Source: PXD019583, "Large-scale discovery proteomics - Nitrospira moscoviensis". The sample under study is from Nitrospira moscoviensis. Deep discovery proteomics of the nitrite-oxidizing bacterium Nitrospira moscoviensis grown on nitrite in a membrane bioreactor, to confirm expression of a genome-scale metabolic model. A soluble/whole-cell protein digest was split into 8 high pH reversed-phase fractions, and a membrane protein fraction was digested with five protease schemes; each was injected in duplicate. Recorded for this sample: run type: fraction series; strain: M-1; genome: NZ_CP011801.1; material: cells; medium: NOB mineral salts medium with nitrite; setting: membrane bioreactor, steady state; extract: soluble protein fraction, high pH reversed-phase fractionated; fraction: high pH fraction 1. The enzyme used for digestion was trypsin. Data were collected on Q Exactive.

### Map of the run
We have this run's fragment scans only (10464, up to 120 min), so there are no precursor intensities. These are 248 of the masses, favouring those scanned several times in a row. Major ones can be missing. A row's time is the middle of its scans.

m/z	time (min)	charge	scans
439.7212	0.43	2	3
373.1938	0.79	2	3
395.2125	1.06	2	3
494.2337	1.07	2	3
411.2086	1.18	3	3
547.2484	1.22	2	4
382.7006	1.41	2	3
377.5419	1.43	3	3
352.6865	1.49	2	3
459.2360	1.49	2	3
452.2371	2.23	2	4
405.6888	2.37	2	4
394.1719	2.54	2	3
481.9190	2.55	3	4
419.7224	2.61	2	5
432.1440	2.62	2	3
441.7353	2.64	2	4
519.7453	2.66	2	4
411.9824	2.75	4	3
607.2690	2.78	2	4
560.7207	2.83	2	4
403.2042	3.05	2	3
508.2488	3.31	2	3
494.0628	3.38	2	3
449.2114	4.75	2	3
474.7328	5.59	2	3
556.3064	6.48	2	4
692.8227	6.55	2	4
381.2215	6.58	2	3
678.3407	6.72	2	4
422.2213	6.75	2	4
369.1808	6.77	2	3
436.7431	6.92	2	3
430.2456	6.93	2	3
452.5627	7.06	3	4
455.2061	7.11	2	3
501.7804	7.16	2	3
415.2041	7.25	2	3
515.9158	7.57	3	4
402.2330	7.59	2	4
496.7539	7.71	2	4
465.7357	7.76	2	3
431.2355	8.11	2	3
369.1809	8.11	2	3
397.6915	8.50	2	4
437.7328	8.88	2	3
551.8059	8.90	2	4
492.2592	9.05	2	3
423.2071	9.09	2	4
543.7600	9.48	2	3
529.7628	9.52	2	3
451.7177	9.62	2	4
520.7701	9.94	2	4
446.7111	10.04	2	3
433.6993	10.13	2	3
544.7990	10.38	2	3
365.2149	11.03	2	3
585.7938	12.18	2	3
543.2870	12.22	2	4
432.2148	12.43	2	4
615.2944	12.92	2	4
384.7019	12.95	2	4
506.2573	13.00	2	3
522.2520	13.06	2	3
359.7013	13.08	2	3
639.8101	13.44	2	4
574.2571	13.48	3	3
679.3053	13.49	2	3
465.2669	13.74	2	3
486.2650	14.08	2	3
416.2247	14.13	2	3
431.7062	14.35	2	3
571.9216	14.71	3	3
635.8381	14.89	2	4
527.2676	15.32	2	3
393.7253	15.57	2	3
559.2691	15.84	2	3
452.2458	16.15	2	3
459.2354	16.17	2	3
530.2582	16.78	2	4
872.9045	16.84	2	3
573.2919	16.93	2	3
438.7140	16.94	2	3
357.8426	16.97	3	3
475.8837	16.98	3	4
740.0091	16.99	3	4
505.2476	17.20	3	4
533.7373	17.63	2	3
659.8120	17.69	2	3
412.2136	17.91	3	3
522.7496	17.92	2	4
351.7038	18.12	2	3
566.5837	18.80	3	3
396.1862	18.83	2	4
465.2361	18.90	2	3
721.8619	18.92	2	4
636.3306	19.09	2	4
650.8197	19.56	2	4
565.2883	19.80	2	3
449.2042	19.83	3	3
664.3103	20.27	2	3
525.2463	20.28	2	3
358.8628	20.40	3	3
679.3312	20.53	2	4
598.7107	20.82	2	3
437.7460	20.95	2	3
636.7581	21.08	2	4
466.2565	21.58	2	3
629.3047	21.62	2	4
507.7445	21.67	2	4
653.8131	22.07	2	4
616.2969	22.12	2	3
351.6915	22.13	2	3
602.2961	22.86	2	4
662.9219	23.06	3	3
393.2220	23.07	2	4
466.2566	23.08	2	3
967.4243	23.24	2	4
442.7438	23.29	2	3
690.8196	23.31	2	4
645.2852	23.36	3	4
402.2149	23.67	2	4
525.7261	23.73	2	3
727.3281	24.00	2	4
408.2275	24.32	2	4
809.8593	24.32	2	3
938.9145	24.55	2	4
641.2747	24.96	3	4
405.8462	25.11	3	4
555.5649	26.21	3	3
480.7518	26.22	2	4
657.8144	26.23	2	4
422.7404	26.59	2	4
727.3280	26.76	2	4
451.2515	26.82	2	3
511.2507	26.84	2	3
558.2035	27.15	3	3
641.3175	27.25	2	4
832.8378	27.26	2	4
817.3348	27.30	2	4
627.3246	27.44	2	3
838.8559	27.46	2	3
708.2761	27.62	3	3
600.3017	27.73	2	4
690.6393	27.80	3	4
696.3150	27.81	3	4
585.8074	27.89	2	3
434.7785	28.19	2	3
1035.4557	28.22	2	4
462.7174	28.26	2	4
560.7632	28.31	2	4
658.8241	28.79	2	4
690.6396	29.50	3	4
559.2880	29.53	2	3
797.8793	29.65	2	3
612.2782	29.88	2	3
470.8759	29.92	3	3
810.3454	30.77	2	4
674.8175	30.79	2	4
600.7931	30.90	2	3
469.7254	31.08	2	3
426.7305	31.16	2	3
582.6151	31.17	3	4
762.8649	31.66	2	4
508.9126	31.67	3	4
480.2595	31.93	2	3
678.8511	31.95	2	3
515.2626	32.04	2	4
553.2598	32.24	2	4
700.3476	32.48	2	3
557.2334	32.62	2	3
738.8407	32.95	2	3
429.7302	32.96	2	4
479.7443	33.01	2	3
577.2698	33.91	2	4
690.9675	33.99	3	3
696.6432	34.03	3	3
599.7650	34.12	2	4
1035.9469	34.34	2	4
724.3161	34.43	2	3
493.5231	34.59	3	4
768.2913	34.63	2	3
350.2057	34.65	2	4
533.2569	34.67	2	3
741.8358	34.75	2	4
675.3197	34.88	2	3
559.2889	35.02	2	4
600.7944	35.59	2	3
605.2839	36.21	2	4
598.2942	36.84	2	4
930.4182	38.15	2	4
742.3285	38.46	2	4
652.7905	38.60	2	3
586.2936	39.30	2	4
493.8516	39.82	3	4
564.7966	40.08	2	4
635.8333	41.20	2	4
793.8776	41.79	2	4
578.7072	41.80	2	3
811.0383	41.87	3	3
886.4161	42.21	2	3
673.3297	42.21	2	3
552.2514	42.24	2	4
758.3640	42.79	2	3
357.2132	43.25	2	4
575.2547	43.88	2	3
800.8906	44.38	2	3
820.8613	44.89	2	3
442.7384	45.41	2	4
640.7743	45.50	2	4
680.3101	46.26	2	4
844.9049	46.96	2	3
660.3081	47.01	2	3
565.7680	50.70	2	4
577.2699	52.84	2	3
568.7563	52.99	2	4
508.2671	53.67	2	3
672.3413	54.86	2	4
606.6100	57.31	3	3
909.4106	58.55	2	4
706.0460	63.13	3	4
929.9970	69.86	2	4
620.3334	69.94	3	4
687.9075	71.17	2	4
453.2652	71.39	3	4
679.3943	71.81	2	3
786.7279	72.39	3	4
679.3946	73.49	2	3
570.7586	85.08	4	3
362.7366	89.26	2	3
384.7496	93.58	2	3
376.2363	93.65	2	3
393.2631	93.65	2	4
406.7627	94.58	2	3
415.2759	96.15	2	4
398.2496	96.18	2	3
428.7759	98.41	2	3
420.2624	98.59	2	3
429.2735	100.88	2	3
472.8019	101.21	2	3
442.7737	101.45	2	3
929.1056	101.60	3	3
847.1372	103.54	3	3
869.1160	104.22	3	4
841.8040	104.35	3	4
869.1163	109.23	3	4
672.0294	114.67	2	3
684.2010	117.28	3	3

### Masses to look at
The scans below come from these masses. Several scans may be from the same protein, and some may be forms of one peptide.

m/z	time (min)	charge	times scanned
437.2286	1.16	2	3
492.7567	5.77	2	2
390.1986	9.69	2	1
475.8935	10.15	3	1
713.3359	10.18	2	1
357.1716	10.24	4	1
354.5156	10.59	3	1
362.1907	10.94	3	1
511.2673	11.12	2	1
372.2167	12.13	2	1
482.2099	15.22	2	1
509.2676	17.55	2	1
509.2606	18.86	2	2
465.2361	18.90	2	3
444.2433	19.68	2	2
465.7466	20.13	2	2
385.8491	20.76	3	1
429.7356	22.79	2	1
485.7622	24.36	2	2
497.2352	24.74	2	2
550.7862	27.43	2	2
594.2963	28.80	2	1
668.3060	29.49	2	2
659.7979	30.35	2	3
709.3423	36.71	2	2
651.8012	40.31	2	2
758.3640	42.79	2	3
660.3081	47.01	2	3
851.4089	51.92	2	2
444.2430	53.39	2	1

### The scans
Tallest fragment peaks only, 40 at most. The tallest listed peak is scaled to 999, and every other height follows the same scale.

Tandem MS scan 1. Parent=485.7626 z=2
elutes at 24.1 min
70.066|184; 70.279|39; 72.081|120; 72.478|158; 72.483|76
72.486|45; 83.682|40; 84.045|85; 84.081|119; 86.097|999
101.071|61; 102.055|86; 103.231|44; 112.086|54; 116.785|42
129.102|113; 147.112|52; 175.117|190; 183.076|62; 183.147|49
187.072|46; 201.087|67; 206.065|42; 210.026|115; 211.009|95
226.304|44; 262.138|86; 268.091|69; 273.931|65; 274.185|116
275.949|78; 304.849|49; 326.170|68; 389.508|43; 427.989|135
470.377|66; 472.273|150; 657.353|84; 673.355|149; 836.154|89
Identified fragments: 147.11 y1+, 262.14 y2+, 472.27 y4+, 657.35 y6+, 201.09 b2+, 129.10 y1-H2O+, 183.08 b2-H2O+, 102.06 a1+, 326.17 int PLD, 70.07 P immonium, 84.05 E-H2O immonium, 84.08 K-NH3 immonium, 86.10 L/I immonium, 101.07 Q immonium
Potential peptides:
  EALGQPLDK	98%

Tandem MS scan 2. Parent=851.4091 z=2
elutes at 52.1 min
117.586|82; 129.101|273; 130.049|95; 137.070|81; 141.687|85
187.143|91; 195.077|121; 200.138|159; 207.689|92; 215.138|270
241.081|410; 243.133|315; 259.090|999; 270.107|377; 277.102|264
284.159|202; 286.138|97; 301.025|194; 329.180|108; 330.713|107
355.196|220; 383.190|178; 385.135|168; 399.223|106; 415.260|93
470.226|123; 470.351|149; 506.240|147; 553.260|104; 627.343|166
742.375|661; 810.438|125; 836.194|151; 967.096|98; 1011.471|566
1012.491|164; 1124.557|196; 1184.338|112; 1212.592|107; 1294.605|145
Identified fragments: 277.10 y2+, 200.14 b2+, 329.18 b3+, 627.34 b6+, 742.38 b7+, 1011.47 b10+, 506.24 b10++, 1124.56 b11+, 130.05 y1-H2O+, 259.09 y2-H2O+, 187.14 int TI-CO, 215.14 int TI, 243.13 int EL, 270.11 int DPG, 286.14 int GDI, 383.19 int PGDI, 385.14 int DPGD, 470.23 int PGDIS
Potential peptides:
  AKELGQDPGDISTIEE	90%

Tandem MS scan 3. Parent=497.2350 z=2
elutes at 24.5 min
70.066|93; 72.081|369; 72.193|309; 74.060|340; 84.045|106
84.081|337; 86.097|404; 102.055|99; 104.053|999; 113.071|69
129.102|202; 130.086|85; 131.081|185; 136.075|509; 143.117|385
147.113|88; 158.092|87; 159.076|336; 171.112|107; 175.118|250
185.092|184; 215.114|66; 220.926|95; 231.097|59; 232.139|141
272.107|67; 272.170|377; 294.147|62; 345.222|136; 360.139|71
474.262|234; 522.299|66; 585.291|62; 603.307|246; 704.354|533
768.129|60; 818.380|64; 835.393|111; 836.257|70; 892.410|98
Identified fragments: 175.12 y1+, 232.14 y2+, 345.22 y3+, 474.26 y4+, 603.31 y5+, 704.35 y6+, 835.39 y7+, 892.41 y8+, 159.08 b2+, 158.09 y1-NH3+, 215.11 y2-NH3+, 585.29 y5-H2O+, 272.11 b3-H2O+, 74.06 a1+, 131.08 a2+, 143.12 int IG-CO, 171.11 int IG, 231.10 int TE, 360.14 int TEE, 84.05 E-H2O immonium, 86.10 L/I immonium, 102.06 E immonium, 104.05 M immonium
Potential peptides:
  TGMTEEIGR	99%

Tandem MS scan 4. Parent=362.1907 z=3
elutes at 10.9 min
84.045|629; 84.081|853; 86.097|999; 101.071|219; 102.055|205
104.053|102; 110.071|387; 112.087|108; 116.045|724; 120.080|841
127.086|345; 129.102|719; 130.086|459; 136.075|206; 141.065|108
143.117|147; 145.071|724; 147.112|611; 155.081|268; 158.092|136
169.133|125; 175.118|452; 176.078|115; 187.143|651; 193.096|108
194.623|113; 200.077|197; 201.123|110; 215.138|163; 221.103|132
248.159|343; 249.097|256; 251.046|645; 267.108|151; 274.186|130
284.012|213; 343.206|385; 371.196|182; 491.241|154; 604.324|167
Identified fragments: 147.11 y1+, 248.16 y2+, 491.24 y4+, 604.32 y5+, 371.20 y6++, 215.14 b2+, 129.10 y1-H2O+, 130.09 y1-NH3+, 187.14 a2+, 84.05 E-H2O immonium, 84.08 K-NH3 immonium, 86.10 L/I immonium, 102.06 E immonium, 110.07 H immonium
Potential peptides:
  TLEHLNETK	99%

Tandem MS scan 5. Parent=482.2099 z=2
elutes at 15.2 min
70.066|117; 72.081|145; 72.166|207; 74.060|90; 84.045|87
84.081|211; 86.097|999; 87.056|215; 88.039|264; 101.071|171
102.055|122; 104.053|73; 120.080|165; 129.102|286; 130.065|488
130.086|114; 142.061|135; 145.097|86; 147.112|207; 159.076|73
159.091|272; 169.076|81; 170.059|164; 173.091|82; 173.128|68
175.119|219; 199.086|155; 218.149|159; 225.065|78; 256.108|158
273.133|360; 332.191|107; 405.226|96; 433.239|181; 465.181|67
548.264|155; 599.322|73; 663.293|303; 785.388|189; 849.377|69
Identified fragments: 147.11 y1+, 218.15 y2+, 332.19 y3+, 433.24 y4+, 548.26 y5+, 663.29 y6+, 849.38 y7+, 129.10 y1-H2O+, 130.09 y1-NH3+, 87.06 a1+, 273.13 a2+, 74.06 T immonium, 84.08 K-NH3 immonium, 88.04 D immonium, 159.09 W immonium
Potential peptides:
  NWDDTNAK	99%

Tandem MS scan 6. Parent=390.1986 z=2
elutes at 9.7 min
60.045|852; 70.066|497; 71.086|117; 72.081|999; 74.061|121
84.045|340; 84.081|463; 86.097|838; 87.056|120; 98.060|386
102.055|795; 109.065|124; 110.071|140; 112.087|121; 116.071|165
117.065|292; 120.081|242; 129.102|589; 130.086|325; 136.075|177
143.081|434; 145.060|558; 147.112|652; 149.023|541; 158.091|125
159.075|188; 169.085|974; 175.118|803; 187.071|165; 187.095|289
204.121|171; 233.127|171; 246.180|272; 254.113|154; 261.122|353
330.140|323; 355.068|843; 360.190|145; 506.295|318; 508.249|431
Identified fragments: 147.11 y1+, 246.18 y2+, 506.30 y4+, 145.06 b2+, 129.10 y1-H2O+, 130.09 y1-NH3+, 60.05 a1+, 117.07 a2+, 360.19 int PYV, 70.07 P immonium, 72.08 V immonium, 84.05 E-H2O immonium, 84.08 K-NH3 immonium, 102.06 E immonium, 136.08 Y immonium
Potential peptides:
  SGEPYVK	95%

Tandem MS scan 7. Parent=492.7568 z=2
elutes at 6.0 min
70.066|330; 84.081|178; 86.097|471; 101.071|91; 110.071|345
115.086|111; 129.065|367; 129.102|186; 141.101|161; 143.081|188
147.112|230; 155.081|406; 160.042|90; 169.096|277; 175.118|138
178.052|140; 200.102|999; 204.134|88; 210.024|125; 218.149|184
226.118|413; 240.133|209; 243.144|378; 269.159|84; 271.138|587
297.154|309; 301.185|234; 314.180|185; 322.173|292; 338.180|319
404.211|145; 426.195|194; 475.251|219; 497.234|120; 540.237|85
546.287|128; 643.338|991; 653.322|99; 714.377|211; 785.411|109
Identified fragments: 147.11 y1+, 218.15 y2+, 404.21 y4+, 475.25 y5+, 546.29 y6+, 643.34 y7+, 322.17 y7++, 714.38 y8+, 785.41 y9+, 129.07 b2+, 200.10 b3+, 271.14 b4+, 129.10 y1-H2O+, 101.07 a2+, 243.14 a4+, 115.09 int AA-CO, 141.10 int AP-CO, 143.08 int AA, 169.10 int AP, 240.13 int AAP, 297.15 int PAAG, 426.20 int PAAGE, 497.23 int PAAGEA, 70.07 P immonium, 84.08 K-NH3 immonium
Potential peptides:
  AGAAAPAAGEAK	99%

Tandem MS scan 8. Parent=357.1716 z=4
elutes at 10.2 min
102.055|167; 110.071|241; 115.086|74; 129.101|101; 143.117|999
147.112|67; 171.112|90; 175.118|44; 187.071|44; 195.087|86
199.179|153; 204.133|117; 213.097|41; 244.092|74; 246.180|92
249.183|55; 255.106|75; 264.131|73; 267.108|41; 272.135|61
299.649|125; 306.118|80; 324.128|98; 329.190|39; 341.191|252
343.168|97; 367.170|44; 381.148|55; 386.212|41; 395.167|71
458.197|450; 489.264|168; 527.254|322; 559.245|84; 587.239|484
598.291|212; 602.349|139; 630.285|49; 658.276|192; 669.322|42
Identified fragments: 147.11 y1+, 204.13 y2+, 341.19 y3+, 527.25 y5+, 264.13 y5++, 598.29 y6+, 299.65 y6++, 669.32 y7+, 171.11 b2+, 129.10 y1-H2O+, 143.12 a2+, 187.07 int AD, 195.09 int HG, 267.11 int EH, 272.14 int DR, 306.12 int GEH-H2O, 324.13 int GEH, 343.17 int DRA, 381.15 int GEHG, 395.17 int AGEH, 458.20 int DRAD, 102.06 E immonium, 110.07 H immonium
Potential peptides:
  GLDRADEAAGEHGK	99%

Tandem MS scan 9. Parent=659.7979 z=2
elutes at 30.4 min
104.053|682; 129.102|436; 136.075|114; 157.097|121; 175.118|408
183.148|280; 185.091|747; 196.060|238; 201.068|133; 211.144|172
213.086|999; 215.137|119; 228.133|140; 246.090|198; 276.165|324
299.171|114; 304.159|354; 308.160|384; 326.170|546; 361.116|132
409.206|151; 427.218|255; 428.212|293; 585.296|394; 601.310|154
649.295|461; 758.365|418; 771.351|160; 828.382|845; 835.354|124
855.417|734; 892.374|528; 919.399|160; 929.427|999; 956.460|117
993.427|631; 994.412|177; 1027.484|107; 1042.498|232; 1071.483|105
Identified fragments: 175.12 y1+, 276.17 y2+, 649.30 y5+, 835.35 y7+, 892.37 y8+, 993.43 y9+, 213.09 b2+, 326.17 b3+, 427.22 b4+, 585.30 y5-CH4SO+, 828.38 y8-CH4SO+, 929.43 y9-CH4SO+, 308.16 b3-H2O+, 409.21 b4-H2O+, 185.09 a2+, 183.15 int PL-CO, 211.14 int PL, 215.14 int LT, 104.05 M immonium
Potential peptides:
  DPLTGGEPM(ox)ETR	99%

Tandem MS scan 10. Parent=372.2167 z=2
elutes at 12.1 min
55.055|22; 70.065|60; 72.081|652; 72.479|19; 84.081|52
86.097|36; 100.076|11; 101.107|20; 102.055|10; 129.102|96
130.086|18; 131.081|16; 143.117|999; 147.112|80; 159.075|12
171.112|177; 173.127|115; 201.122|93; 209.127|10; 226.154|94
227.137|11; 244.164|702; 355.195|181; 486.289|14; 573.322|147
Identified fragments: 147.11 y1+, 244.16 y2+, 486.29 y4+, 573.32 y5+, 171.11 b2+, 129.10 y1-H2O+, 130.09 y1-NH3+, 226.15 y2-H2O+, 227.14 y2-NH3+, 355.20 y3-H2O+, 143.12 a2+, 173.13 int SI-CO, 201.12 int SI, 70.07 P immonium, 72.08 V immonium, 84.08 K-NH3 immonium, 86.10 L/I immonium, 101.11 K immonium, 102.06 E immonium
Potential peptides:
  AVSIEPK	95%

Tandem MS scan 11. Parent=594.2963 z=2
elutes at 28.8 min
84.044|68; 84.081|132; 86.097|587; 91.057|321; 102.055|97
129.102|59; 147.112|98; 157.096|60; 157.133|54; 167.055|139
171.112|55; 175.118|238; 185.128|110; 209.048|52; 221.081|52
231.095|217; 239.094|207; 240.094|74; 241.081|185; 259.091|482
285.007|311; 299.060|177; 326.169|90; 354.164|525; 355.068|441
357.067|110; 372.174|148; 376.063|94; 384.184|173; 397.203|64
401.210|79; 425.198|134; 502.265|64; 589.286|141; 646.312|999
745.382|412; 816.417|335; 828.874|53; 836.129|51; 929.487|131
Identified fragments: 175.12 y1+, 401.21 y3+, 502.27 y4+, 589.29 y5+, 646.31 y6+, 745.38 y7+, 816.42 y8+, 929.49 y9+, 259.09 b2+, 372.17 b3+, 384.18 y3-NH3+, 241.08 b2-H2O+, 354.16 b3-H2O+, 425.20 b4-H2O+, 102.06 a1+, 231.10 a2+, 129.10 int VG-CO, 157.10 int VG, 157.13 int LA-CO, 171.11 int AV, 185.13 int LA, 84.04 E-H2O immonium, 86.10 L/I immonium
Potential peptides:
  EELAVGSTPER	99%

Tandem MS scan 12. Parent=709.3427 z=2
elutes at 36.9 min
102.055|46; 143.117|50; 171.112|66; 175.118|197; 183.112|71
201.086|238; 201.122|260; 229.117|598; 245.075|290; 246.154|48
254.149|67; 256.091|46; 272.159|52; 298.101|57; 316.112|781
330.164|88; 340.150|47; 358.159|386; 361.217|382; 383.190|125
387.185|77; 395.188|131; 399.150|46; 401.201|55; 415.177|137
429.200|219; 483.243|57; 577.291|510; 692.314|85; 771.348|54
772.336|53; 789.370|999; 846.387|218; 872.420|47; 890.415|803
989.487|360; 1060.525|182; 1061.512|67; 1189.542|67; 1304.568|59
Identified fragments: 175.12 y1+, 361.22 y3+, 577.29 y5+, 692.31 y6+, 789.37 y7+, 395.19 y7++, 890.42 y8+, 989.49 y9+, 1060.53 y10+, 229.12 b2+, 358.16 b3+, 429.20 b4+, 772.34 y7-NH3+, 340.15 b3-H2O+, 201.12 a2+, 330.16 a3+, 401.20 a4+, 143.12 int AV-CO, 171.11 int AV, 201.09 int EA, 245.08 int DE, 254.15 int AVT-H2O, 272.16 int AVT, 298.10 int DEA-H2O, 316.11 int DEA, 415.18 int DEAV, 102.06 E immonium
Potential peptides:
  IDEAVTPDTDSVR	99%

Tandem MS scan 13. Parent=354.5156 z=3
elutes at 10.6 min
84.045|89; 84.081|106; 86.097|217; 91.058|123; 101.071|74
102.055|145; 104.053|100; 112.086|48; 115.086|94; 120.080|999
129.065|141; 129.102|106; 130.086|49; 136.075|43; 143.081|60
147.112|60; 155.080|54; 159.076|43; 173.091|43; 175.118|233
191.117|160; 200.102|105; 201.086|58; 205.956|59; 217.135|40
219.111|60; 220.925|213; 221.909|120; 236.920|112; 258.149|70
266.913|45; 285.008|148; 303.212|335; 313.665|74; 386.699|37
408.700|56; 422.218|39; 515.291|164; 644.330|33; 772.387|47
Identified fragments: 175.12 y1+, 303.21 y2+, 515.29 y4+, 258.15 y4++, 644.33 y5+, 772.39 y7+, 386.70 y7++, 422.22 y8++, 219.11 b2+, 313.67 y5-H2O++, 191.12 a2+, 101.07 int AG-CO, 115.09 int AA-CO, 129.07 int AG, 143.08 int AA, 173.09 int AE-CO, 200.10 int AAG, 201.09 int AE, 84.05 E-H2O immonium, 84.08 K-NH3 immonium, 102.06 E immonium, 112.09 R-NH3 immonium, 120.08 F immonium
Potential peptides:
  FAAGAEPDKR	99%

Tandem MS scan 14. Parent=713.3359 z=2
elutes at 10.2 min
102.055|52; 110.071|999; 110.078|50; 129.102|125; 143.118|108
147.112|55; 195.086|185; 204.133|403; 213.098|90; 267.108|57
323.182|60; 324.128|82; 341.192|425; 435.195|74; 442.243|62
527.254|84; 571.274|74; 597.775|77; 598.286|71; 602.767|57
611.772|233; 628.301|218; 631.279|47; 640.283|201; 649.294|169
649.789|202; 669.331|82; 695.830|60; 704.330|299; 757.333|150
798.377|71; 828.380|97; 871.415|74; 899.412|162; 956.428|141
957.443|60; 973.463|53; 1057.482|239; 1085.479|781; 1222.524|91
Same neutral mass as scan 8, in a different charge state and at about the same time. Recurring here: that scan's y1+, y2+, y3+, y5+, y6+ and y7+.
Identified fragments: 147.11 y1+, 204.13 y2+, 341.19 y3+, 527.25 y5+, 598.29 y6+, 669.33 y7+, 798.38 y8+, 442.24 b4+, 628.30 b6+, 757.33 b7+, 828.38 b8+, 899.41 b9+, 956.43 b10+, 1085.48 b11+, 1222.52 b12+, 611.77 b12++, 640.28 b13++, 129.10 y1-H2O+, 323.18 y3-H2O+, 602.77 b12-H2O++, 631.28 b13-H2O++, 143.12 a2+, 1057.48 a11+, 704.33 precursor-H2O++, 195.09 int HG, 267.11 int EH, 324.13 int GEH, 102.06 E immonium, 110.07 H immonium
Potential peptides:
  GLDRADEAAGEHGK	99%

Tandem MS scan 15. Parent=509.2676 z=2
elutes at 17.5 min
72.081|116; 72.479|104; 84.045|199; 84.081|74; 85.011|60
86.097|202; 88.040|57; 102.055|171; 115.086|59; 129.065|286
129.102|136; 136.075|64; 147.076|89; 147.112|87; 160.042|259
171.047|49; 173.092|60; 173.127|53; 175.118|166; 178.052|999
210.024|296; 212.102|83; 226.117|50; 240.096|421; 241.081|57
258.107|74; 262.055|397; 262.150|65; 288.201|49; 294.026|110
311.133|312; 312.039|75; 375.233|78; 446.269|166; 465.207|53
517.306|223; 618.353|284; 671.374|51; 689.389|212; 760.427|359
Identified fragments: 175.12 y1+, 262.15 y2+, 375.23 y3+, 446.27 y4+, 517.31 y5+, 618.35 y6+, 689.39 y7+, 760.43 y8+, 258.11 b2+, 671.37 y7-H2O+, 240.10 b2-H2O+, 241.08 b2-NH3+, 311.13 b3-H2O+, 102.06 a1+, 173.09 int AT, 84.05 E-H2O immonium, 86.10 L/I immonium
Potential peptides:
  EQAATAALSR	99%

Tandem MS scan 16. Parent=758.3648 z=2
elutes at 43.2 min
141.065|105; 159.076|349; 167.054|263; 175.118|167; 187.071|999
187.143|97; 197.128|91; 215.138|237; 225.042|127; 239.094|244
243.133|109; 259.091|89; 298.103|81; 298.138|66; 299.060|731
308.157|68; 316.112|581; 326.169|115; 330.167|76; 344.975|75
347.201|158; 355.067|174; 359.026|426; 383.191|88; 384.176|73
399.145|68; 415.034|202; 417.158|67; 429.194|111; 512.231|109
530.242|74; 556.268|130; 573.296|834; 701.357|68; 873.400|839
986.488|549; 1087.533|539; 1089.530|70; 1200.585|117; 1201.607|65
Identified fragments: 175.12 y1+, 347.20 y3+, 573.30 y5+, 701.36 y6+, 873.40 y8+, 986.49 y9+, 1087.53 y10+, 187.07 b2+, 316.11 b3+, 429.19 b4+, 530.24 b5+, 556.27 y5-NH3+, 298.10 b3-H2O+, 512.23 b5-H2O+, 159.08 a2+, 187.14 int LT-CO, 197.13 int LT-H2O, 215.14 int LT, 243.13 int EL, 259.09 int EE, 298.14 int PEA, 330.17 int TLD
Potential peptides:
  GEELTLDGQPEATR	99%

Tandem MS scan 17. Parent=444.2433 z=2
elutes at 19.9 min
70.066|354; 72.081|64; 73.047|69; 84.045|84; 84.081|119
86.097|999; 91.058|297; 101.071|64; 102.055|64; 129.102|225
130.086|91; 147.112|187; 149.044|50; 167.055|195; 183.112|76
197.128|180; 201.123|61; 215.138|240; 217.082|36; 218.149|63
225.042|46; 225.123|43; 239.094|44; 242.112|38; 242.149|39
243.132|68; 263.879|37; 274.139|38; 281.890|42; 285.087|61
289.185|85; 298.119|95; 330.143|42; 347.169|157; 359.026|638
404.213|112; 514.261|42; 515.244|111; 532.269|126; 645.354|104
Identified fragments: 147.11 y1+, 218.15 y2+, 289.19 y3+, 404.21 y4+, 532.27 y5+, 645.35 y6+, 243.13 b2+, 129.10 y1-H2O+, 130.09 y1-NH3+, 201.12 y2-NH3+, 514.26 y5-H2O+, 515.24 y5-NH3+, 225.12 b2-H2O+, 102.06 a1+, 215.14 a2+, 242.15 int IQ, 84.05 E-H2O immonium, 84.08 K-NH3 immonium, 86.10 L/I immonium, 101.07 Q immonium
Potential peptides:
  ELIQDAAK	99%

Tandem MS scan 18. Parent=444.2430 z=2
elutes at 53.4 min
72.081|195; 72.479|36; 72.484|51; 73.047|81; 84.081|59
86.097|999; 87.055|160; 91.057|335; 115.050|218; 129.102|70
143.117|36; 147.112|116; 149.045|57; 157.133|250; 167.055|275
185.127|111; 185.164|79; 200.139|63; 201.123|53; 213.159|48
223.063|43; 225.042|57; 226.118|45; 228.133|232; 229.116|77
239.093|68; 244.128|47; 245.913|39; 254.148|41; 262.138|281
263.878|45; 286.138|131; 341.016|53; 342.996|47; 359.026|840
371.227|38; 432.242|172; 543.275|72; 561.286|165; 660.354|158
Identified fragments: 147.11 y1+, 262.14 y2+, 432.24 y4+, 561.29 y5+, 660.35 y6+, 115.05 b1+, 228.13 b2+, 129.10 y1-H2O+, 244.13 y2-H2O+, 543.28 y5-H2O+, 87.06 a1+, 200.14 a2+, 185.16 int LV-CO, 201.12 int VE-CO, 213.16 int LV, 229.12 int VE, 286.14 int VEG, 72.08 V immonium, 84.08 K-NH3 immonium, 86.10 L/I immonium
Potential peptides:
  (carb)-ALVEGIDK	85%
  something unlisted	15%

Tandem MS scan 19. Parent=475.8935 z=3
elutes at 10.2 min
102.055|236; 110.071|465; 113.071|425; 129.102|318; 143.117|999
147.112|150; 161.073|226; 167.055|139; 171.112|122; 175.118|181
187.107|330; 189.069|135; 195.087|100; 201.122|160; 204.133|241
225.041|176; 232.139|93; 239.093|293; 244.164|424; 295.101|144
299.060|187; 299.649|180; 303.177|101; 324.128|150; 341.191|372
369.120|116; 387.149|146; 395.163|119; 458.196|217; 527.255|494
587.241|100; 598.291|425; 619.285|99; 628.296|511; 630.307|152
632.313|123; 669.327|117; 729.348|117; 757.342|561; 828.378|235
Same neutral mass as scan 8, at another charge and at about the same time. The peaks in common include that scan's b2+, y1+, y2+, y3+, y5+, y6+, y6++ and y7+.
Identified fragments: 147.11 y1+, 204.13 y2+, 341.19 y3+, 527.26 y5+, 598.29 y6+, 299.65 y6++, 669.33 y7+, 171.11 b2+, 628.30 b6+, 757.34 b7+, 828.38 b8+, 129.10 y1-H2O+, 187.11 y2-NH3+, 143.12 a2+, 729.35 a7+, 195.09 int HG, 324.13 int GEH, 387.15 int ADEA, 395.16 int AGEH, 458.20 int DRAD, 102.06 E immonium, 110.07 H immonium
Potential peptides:
  GLDRADEAAGEHGK	99%

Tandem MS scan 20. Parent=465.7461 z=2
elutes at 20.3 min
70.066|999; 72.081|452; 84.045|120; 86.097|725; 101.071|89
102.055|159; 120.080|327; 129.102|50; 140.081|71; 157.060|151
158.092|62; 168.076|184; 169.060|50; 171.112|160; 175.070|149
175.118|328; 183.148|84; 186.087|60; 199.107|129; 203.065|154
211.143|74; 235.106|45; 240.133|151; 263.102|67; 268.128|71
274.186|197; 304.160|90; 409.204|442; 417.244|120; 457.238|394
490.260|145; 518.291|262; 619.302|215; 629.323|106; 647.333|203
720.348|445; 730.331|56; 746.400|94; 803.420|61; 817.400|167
Identified fragments: 175.12 y1+, 274.19 y2+, 490.26 y4+, 619.30 y5+, 720.35 y6+, 817.40 y7+, 409.20 y7++, 211.14 b2+, 158.09 y1-NH3+, 183.15 a2+, 171.11 int PT-CO, 199.11 int PT, 70.07 P immonium, 72.08 V immonium, 84.05 E-H2O immonium, 86.10 L/I immonium, 102.06 E immonium
Potential peptides:
  IPTESEVR	99%
Another precursor seems to contribute: QGVETLER (2+, m/z 466.24): 186.09 b2+, 304.16 y2+, 417.24 y3+, 518.29 y4+, 647.33 y5+, 746.40 y6+, 803.42 y7+

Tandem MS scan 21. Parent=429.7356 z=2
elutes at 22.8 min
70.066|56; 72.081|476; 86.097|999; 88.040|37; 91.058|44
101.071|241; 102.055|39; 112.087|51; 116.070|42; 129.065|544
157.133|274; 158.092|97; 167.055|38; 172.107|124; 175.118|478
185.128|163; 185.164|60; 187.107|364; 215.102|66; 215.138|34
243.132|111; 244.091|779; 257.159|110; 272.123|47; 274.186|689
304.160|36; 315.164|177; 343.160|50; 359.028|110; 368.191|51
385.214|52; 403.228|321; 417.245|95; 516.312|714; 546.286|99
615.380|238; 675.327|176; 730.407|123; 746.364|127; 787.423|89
Identified fragments: 175.12 y1+, 274.19 y2+, 403.23 y3+, 516.31 y4+, 615.38 y5+, 730.41 y6+, 787.42 y7+, 129.07 b2+, 244.09 b3+, 343.16 b4+, 158.09 y1-NH3+, 257.16 y2-NH3+, 385.21 y3-H2O+, 101.07 a2+, 315.16 a4+, 187.11 int DV-CO, 215.10 int DV, 215.14 int IE-CO, 243.13 int IE, 272.12 int GDV, 72.08 V immonium, 86.10 L/I immonium, 88.04 D immonium, 102.06 E immonium, 112.09 R-NH3 immonium
Potential peptides:
  AGDVIEVR	99%

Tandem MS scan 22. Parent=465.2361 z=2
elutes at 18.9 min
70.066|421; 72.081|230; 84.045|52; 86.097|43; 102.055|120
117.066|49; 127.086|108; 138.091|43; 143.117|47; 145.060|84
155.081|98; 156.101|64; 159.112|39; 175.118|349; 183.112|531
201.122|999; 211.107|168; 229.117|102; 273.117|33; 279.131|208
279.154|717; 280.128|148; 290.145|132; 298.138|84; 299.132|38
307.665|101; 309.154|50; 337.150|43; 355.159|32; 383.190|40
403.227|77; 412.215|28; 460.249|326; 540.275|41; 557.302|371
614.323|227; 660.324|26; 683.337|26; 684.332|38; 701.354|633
Identified fragments: 175.12 y1+, 290.15 y2+, 403.23 y3+, 460.25 y4+, 557.30 y5+, 279.15 y5++, 614.32 y6+, 307.67 y6++, 701.35 y7+, 229.12 b2+, 273.12 y2-NH3+, 540.28 y5-NH3+, 683.34 y7-H2O+, 684.33 y7-NH3+, 211.11 b2-H2O+, 298.14 b3-H2O+, 355.16 b4-H2O+, 102.06 a1+, 201.12 a2+, 117.07 int SG-CO, 127.09 int GP-CO, 145.06 int SG, 155.08 int GP, 299.13 int SGPG, 383.19 int PGLD, 70.07 P immonium, 72.08 V immonium, 84.05 E-H2O immonium, 86.10 L/I immonium
Potential peptides:
  EVSGPGLDR	99%

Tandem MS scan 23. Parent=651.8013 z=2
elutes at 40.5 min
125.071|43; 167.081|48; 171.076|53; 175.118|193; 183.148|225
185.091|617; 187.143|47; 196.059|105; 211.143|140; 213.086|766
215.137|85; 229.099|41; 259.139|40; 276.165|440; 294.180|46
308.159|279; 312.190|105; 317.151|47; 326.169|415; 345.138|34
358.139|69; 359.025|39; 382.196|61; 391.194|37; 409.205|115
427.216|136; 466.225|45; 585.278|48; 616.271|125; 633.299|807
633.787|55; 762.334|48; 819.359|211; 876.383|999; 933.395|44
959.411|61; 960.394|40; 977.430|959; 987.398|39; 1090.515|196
Against scan 9, this peptide measures about 15.99 Da lighter. Recurring here: scan 9's b2+, b3+, b4+, y1+ and y2+. Shifted by that mass: that scan's y5+ to 633.30, y7+ to 819.36, y8+ to 876.38, y9+ to 977.43.
Identified fragments: 175.12 y1+, 276.17 y2+, 633.30 y5+, 762.33 y6+, 819.36 y7+, 876.38 y8+, 977.43 y9+, 1090.52 y10+, 213.09 b2+, 326.17 b3+, 427.22 b4+, 259.14 y2-NH3+, 616.27 y5-NH3+, 959.41 y9-H2O+, 585.28 y11-H2O++, 308.16 b3-H2O+, 409.21 b4-H2O+, 466.23 b5-H2O+, 185.09 a2+, 183.15 int PL-CO, 187.14 int LT-CO, 211.14 int PL, 215.14 int LT, 229.10 int PM, 294.18 int PLT-H2O, 312.19 int PLT, 345.14 int TGGE, 358.14 int EPM
Potential peptides:
  DPLTGGEPMETR	99%

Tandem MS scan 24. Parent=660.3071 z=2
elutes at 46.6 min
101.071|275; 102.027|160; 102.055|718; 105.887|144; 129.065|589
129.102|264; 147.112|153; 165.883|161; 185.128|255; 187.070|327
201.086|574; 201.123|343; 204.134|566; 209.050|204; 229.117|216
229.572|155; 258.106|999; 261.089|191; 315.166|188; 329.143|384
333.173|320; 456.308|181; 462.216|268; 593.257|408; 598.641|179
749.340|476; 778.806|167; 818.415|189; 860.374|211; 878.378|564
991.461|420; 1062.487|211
Identified fragments: 147.11 y1+, 204.13 y2+, 333.17 y3+, 462.22 y4+, 593.26 y5+, 749.34 y7+, 878.38 y8+, 991.46 y9+, 1062.49 y10+, 129.07 b2+, 258.11 b3+, 329.14 b4+, 129.10 y1-H2O+, 315.17 y3-H2O+, 860.37 y8-H2O+, 101.07 a2+, 185.13 int AL, 187.07 int GE, 201.09 int EA, 261.09 int ME, 102.06 E immonium
Potential peptides:
  AGEALEGVMEEGK	99%

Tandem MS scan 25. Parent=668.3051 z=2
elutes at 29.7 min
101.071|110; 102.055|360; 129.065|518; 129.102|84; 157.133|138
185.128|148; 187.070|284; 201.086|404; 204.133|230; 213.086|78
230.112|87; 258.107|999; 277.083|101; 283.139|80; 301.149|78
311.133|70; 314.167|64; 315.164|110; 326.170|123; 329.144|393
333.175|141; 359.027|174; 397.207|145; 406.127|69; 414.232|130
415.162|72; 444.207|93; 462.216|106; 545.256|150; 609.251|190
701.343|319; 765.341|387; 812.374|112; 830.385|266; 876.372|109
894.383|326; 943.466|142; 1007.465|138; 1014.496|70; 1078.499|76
Compared with scan 24, the neutral mass is about 16.00 Da heavier. Recurring here: that scan's b2+, b3+, b4+, y2+, y3+ and y4+. Shifted by that mass: scan 24's y5+ to 609.25, y7+ to 765.34, y8+ to 894.38, y9+ to 1007.47, y10+ to 1078.50.
Identified fragments: 204.13 y2+, 333.18 y3+, 462.22 y4+, 609.25 y5+, 765.34 y7+, 894.38 y8+, 1007.47 y9+, 1078.50 y10+, 129.07 b2+, 258.11 b3+, 329.14 b4+, 129.10 y1-H2O+, 315.16 y3-H2O+, 444.21 y4-H2O+, 545.26 y5-CH4SO+, 701.34 y7-CH4SO+, 830.39 y8-CH4SO+, 876.37 y8-H2O+, 943.47 y9-CH4SO+, 311.13 b4-H2O+, 101.07 a2+, 230.11 a3+, 301.15 a4+, 157.13 int AL-CO, 185.13 int AL, 187.07 int GE, 201.09 int EA, 277.08 int M(ox)E, 314.17 int EAL, 406.13 int M(ox)EE, 102.06 E immonium
Potential peptides:
  AGEALEGVM(ox)EEGK	99%

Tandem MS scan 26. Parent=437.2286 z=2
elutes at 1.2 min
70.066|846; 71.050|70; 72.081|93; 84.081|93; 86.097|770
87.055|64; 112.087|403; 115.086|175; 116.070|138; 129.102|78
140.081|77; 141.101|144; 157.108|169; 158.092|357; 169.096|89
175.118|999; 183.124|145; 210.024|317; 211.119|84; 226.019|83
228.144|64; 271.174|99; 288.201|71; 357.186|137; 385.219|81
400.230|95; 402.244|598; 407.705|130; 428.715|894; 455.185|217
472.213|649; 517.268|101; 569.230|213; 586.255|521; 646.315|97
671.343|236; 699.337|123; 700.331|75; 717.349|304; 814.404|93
Identified fragments: 175.12 y1+, 288.20 y2+, 402.24 y3+, 517.27 y4+, 646.32 y5+, 717.35 y6+, 228.14 b2+, 357.19 b3+, 472.21 b4+, 586.26 b5+, 699.34 b6+, 157.11 y1-H2O+, 158.09 y1-NH3+, 271.17 y2-NH3+, 385.22 y3-NH3+, 211.12 b2-NH3+, 455.19 b4-NH3+, 569.23 b5-NH3+, 671.34 a6+, 428.72 precursor-NH3++, 86.10 L/I immonium, 87.06 N immonium, 112.09 R-NH3 immonium
Potential peptides:
  RAEDNLR	99%

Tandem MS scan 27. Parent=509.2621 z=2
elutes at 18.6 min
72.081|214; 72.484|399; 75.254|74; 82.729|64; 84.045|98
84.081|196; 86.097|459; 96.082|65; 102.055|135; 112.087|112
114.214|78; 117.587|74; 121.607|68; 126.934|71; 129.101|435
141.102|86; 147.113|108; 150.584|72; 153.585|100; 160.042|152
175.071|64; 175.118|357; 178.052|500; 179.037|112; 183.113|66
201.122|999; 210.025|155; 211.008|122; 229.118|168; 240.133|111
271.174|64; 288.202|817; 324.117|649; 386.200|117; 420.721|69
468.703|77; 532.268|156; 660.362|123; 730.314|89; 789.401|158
Identified fragments: 175.12 y1+, 288.20 y2+, 532.27 y4+, 660.36 y5+, 789.40 y6+, 229.12 b2+, 730.31 b6+, 271.17 y2-NH3+, 386.20 y3-NH3+, 201.12 a2+, 84.05 E-H2O immonium, 84.08 K-NH3 immonium, 86.10 L/I immonium, 102.06 E immonium, 112.09 R-NH3 immonium
Potential peptides:
  DLEKEDLR	85%
  something unlisted	15%

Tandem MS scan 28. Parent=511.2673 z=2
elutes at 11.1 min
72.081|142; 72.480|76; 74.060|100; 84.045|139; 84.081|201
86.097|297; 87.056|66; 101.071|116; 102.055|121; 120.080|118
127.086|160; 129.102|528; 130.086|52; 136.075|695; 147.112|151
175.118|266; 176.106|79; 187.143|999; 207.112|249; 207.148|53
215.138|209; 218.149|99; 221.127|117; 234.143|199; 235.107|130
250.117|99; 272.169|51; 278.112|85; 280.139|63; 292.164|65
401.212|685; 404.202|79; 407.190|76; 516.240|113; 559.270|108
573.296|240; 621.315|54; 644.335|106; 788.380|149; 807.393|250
Identified fragments: 175.12 y1+, 401.21 y3+, 516.24 y4+, 644.34 y5+, 807.39 y6+, 404.20 y6++, 215.14 b2+, 74.06 a1+, 187.14 a2+, 292.16 int YK, 407.19 int YKD, 84.05 E-H2O immonium, 84.08 K-NH3 immonium, 86.10 L/I immonium, 102.06 E immonium, 136.08 Y immonium
Potential peptides:
  TIYKDPER	99%

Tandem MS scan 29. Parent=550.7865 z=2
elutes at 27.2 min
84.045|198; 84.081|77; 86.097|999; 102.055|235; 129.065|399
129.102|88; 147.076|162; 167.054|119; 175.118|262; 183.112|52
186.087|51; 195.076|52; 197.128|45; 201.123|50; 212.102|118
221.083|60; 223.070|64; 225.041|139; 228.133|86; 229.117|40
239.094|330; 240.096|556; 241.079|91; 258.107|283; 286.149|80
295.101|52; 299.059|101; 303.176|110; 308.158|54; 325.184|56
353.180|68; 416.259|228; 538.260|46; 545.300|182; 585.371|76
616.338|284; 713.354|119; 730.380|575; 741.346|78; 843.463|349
Identified fragments: 175.12 y1+, 303.18 y2+, 416.26 y3+, 545.30 y4+, 616.34 y5+, 730.38 y6+, 843.46 y7+, 258.11 b2+, 286.15 y2-NH3+, 713.35 y6-NH3+, 240.10 b2-H2O+, 241.08 b2-NH3+, 353.18 b3-H2O+, 538.26 b5-H2O+, 102.06 a1+, 186.09 int NA, 228.13 int IN, 84.05 E-H2O immonium, 86.10 L/I immonium
Potential peptides:
  EQINAELQR	99%

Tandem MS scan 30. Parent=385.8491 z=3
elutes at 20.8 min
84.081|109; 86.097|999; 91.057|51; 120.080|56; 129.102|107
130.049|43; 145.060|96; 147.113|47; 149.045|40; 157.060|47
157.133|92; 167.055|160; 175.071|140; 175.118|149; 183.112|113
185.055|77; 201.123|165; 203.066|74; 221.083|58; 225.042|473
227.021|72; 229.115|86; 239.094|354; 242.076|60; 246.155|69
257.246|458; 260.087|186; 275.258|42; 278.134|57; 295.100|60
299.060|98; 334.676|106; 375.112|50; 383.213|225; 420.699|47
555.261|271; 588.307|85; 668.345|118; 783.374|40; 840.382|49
Identified fragments: 175.12 y1+, 246.16 y2+, 383.21 y3+, 555.26 y5+, 278.13 y5++, 668.35 y6+, 334.68 y6++, 783.37 y7+, 420.70 y8++, 229.12 b2+, 201.12 a2+, 145.06 int SG, 175.07 int DS-CO, 185.06 int DS-H2O, 203.07 int DS, 242.08 int DSG-H2O, 260.09 int DSG, 375.11 int DSGD, 86.10 L/I immonium
Potential peptides:
  LDSGDLGDHAR	99%

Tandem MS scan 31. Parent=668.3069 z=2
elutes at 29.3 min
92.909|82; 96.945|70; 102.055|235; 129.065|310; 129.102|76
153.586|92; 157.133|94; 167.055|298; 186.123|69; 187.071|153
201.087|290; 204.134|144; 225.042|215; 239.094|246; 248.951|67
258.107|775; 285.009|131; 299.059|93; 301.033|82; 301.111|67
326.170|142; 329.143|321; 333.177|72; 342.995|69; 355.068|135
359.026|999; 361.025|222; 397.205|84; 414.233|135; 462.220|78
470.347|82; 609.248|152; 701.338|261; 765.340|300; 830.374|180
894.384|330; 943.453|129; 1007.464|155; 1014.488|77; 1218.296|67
The same precursor as scan 25 and at about the same time. Recurring here: that scan's b4+, y2+, y3+, y4+, y5+, y7+, y8+ and y9+.
Identified fragments: 204.13 y2+, 333.18 y3+, 462.22 y4+, 609.25 y5+, 765.34 y7+, 894.38 y8+, 1007.46 y9+, 129.07 b2+, 258.11 b3+, 329.14 b4+, 129.10 y1-H2O+, 186.12 y2-H2O+, 701.34 y7-CH4SO+, 102.06 E immonium
Potential peptides:
  AGEALEGVM(ox)EEGK	99%

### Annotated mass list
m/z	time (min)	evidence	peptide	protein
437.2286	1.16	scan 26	RAEDNLR	YtxH domain-containing protein (A0A0K2GGS7)
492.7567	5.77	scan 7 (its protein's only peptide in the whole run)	AGAAAPAAGEAK	rplY (rests on one peptide)
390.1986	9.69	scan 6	SGEPYVK	relA
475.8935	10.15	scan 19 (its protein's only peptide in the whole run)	GLDRADEAAGEHGK	Uncharacterized protein (A0A0K2GGP5) (rests on one peptide)
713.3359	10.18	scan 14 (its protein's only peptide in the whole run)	GLDRADEAAGEHGK	Uncharacterized protein (A0A0K2GGP5) (rests on one peptide)
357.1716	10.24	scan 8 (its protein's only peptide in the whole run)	GLDRADEAAGEHGK	Uncharacterized protein (A0A0K2GGP5) (rests on one peptide)
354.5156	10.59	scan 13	FAAGAEPDKR	NAD-dependent epimerase/dehydratase (A0A0K2GFS2)
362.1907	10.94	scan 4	TLEHLNETK	relA
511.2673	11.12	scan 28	TIYKDPER	acsA
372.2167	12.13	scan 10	AVSIEPK	ABC transporter, ATP-binding protein NrtD (A0A0K2G9Q5)
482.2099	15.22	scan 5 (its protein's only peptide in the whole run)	NWDDTNAK	Uncharacterized protein (A0A0K2GEK4) (rests on one peptide)
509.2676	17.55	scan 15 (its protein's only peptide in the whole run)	EQAATAALSR	Putative Na+/H+ antiporter (A0A0K2GBY3) (rests on one peptide)
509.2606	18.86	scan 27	DLEKEDLR	NAD-dependent epimerase/dehydratase (A0A0K2GFS2)
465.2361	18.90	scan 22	EVSGPGLDR	ABC transporter, ATP-binding protein NrtD (A0A0K2G9Q5)
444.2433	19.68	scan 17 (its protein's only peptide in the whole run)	ELIQDAAK	Lipoprotein (A0A0K2GA76) (rests on one peptide)
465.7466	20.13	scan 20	IPTESEVR	KOW domain-containing protein (A0A0K2GFR2)
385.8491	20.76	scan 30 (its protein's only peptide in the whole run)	LDSGDLGDHAR	pncB (rests on one peptide)
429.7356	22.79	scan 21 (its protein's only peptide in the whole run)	AGDVIEVR	rpsD (rests on one peptide)
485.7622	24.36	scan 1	EALGQPLDK	histidine kinase (A0A0K2GHE1)
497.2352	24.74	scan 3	TGMTEEIGR	cbiH
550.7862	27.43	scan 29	EQINAELQR	Protein QmcA (A0A0K2G754)
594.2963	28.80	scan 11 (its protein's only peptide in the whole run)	EELAVGSTPER	Phosphohistidine phosphatase SixA (A0A0K2GC44) (rests on one peptide)
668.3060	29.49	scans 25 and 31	AGEALEGVM(ox)EEGK	YtxH domain-containing protein (A0A0K2GGS7)
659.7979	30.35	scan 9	DPLTGGEPM(ox)ETR	Putative Nitrite oxidoreductase, beta subunit (A0A0K2GJX9)
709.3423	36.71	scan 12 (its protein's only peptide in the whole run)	IDEAVTPDTDSVR	glgA (rests on one peptide)
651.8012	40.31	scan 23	DPLTGGEPMETR	Putative Nitrite oxidoreductase, beta subunit (A0A0K2GJX9)
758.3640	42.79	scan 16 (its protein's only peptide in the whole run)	GEELTLDGQPEATR	ybeZ (rests on one peptide)
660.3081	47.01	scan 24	AGEALEGVMEEGK	YtxH domain-containing protein (A0A0K2GGS7)
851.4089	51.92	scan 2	AKELGQDPGDISTIEE	acsA
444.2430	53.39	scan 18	(carb)-ALVEGIDK	Putative Nitrite oxidoreductase, beta subunit (A0A0K2GJX9)

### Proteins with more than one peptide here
- Scans 2 and 28: 2 peptides of Acetate--CoA ligase (acsA, A0A0K2GF43). These scans cover residues 474-481 and 614-629 of its 629 residues.
- Scans 4 and 6: 2 peptides of GTP pyrophosphokinase (relA, A0A0K2GGB9). These scans cover residues 46-52 and 151-159 of its 726 residues.
- Scans 9, 18 and 23: 2 peptides of Putative Nitrite oxidoreductase, beta subunit (NITMOv2_4533, A0A0K2GJX9). These scans cover residues 149-156 and 257-268 of its 429 residues.
- Scans 10 and 22: 2 peptides of ABC transporter, ATP-binding protein NrtD (NITMOv2_1273, A0A0K2G9Q5). These scans cover residues 72-80 and 152-158 of its 280 residues.
- Scans 13 and 27: 2 peptides of NAD-dependent epimerase/dehydratase (NITMOv2_3409, A0A0K2GFS2). These scans cover residues 56-63 and 261-270 of its 342 residues.
- Scans 24, 25, 26 and 31: 2 peptides of YtxH domain-containing protein (NITMOv2_3430, A0A0K2GGS7). These scans cover residues 53-59 and 65-77 of its 111 residues.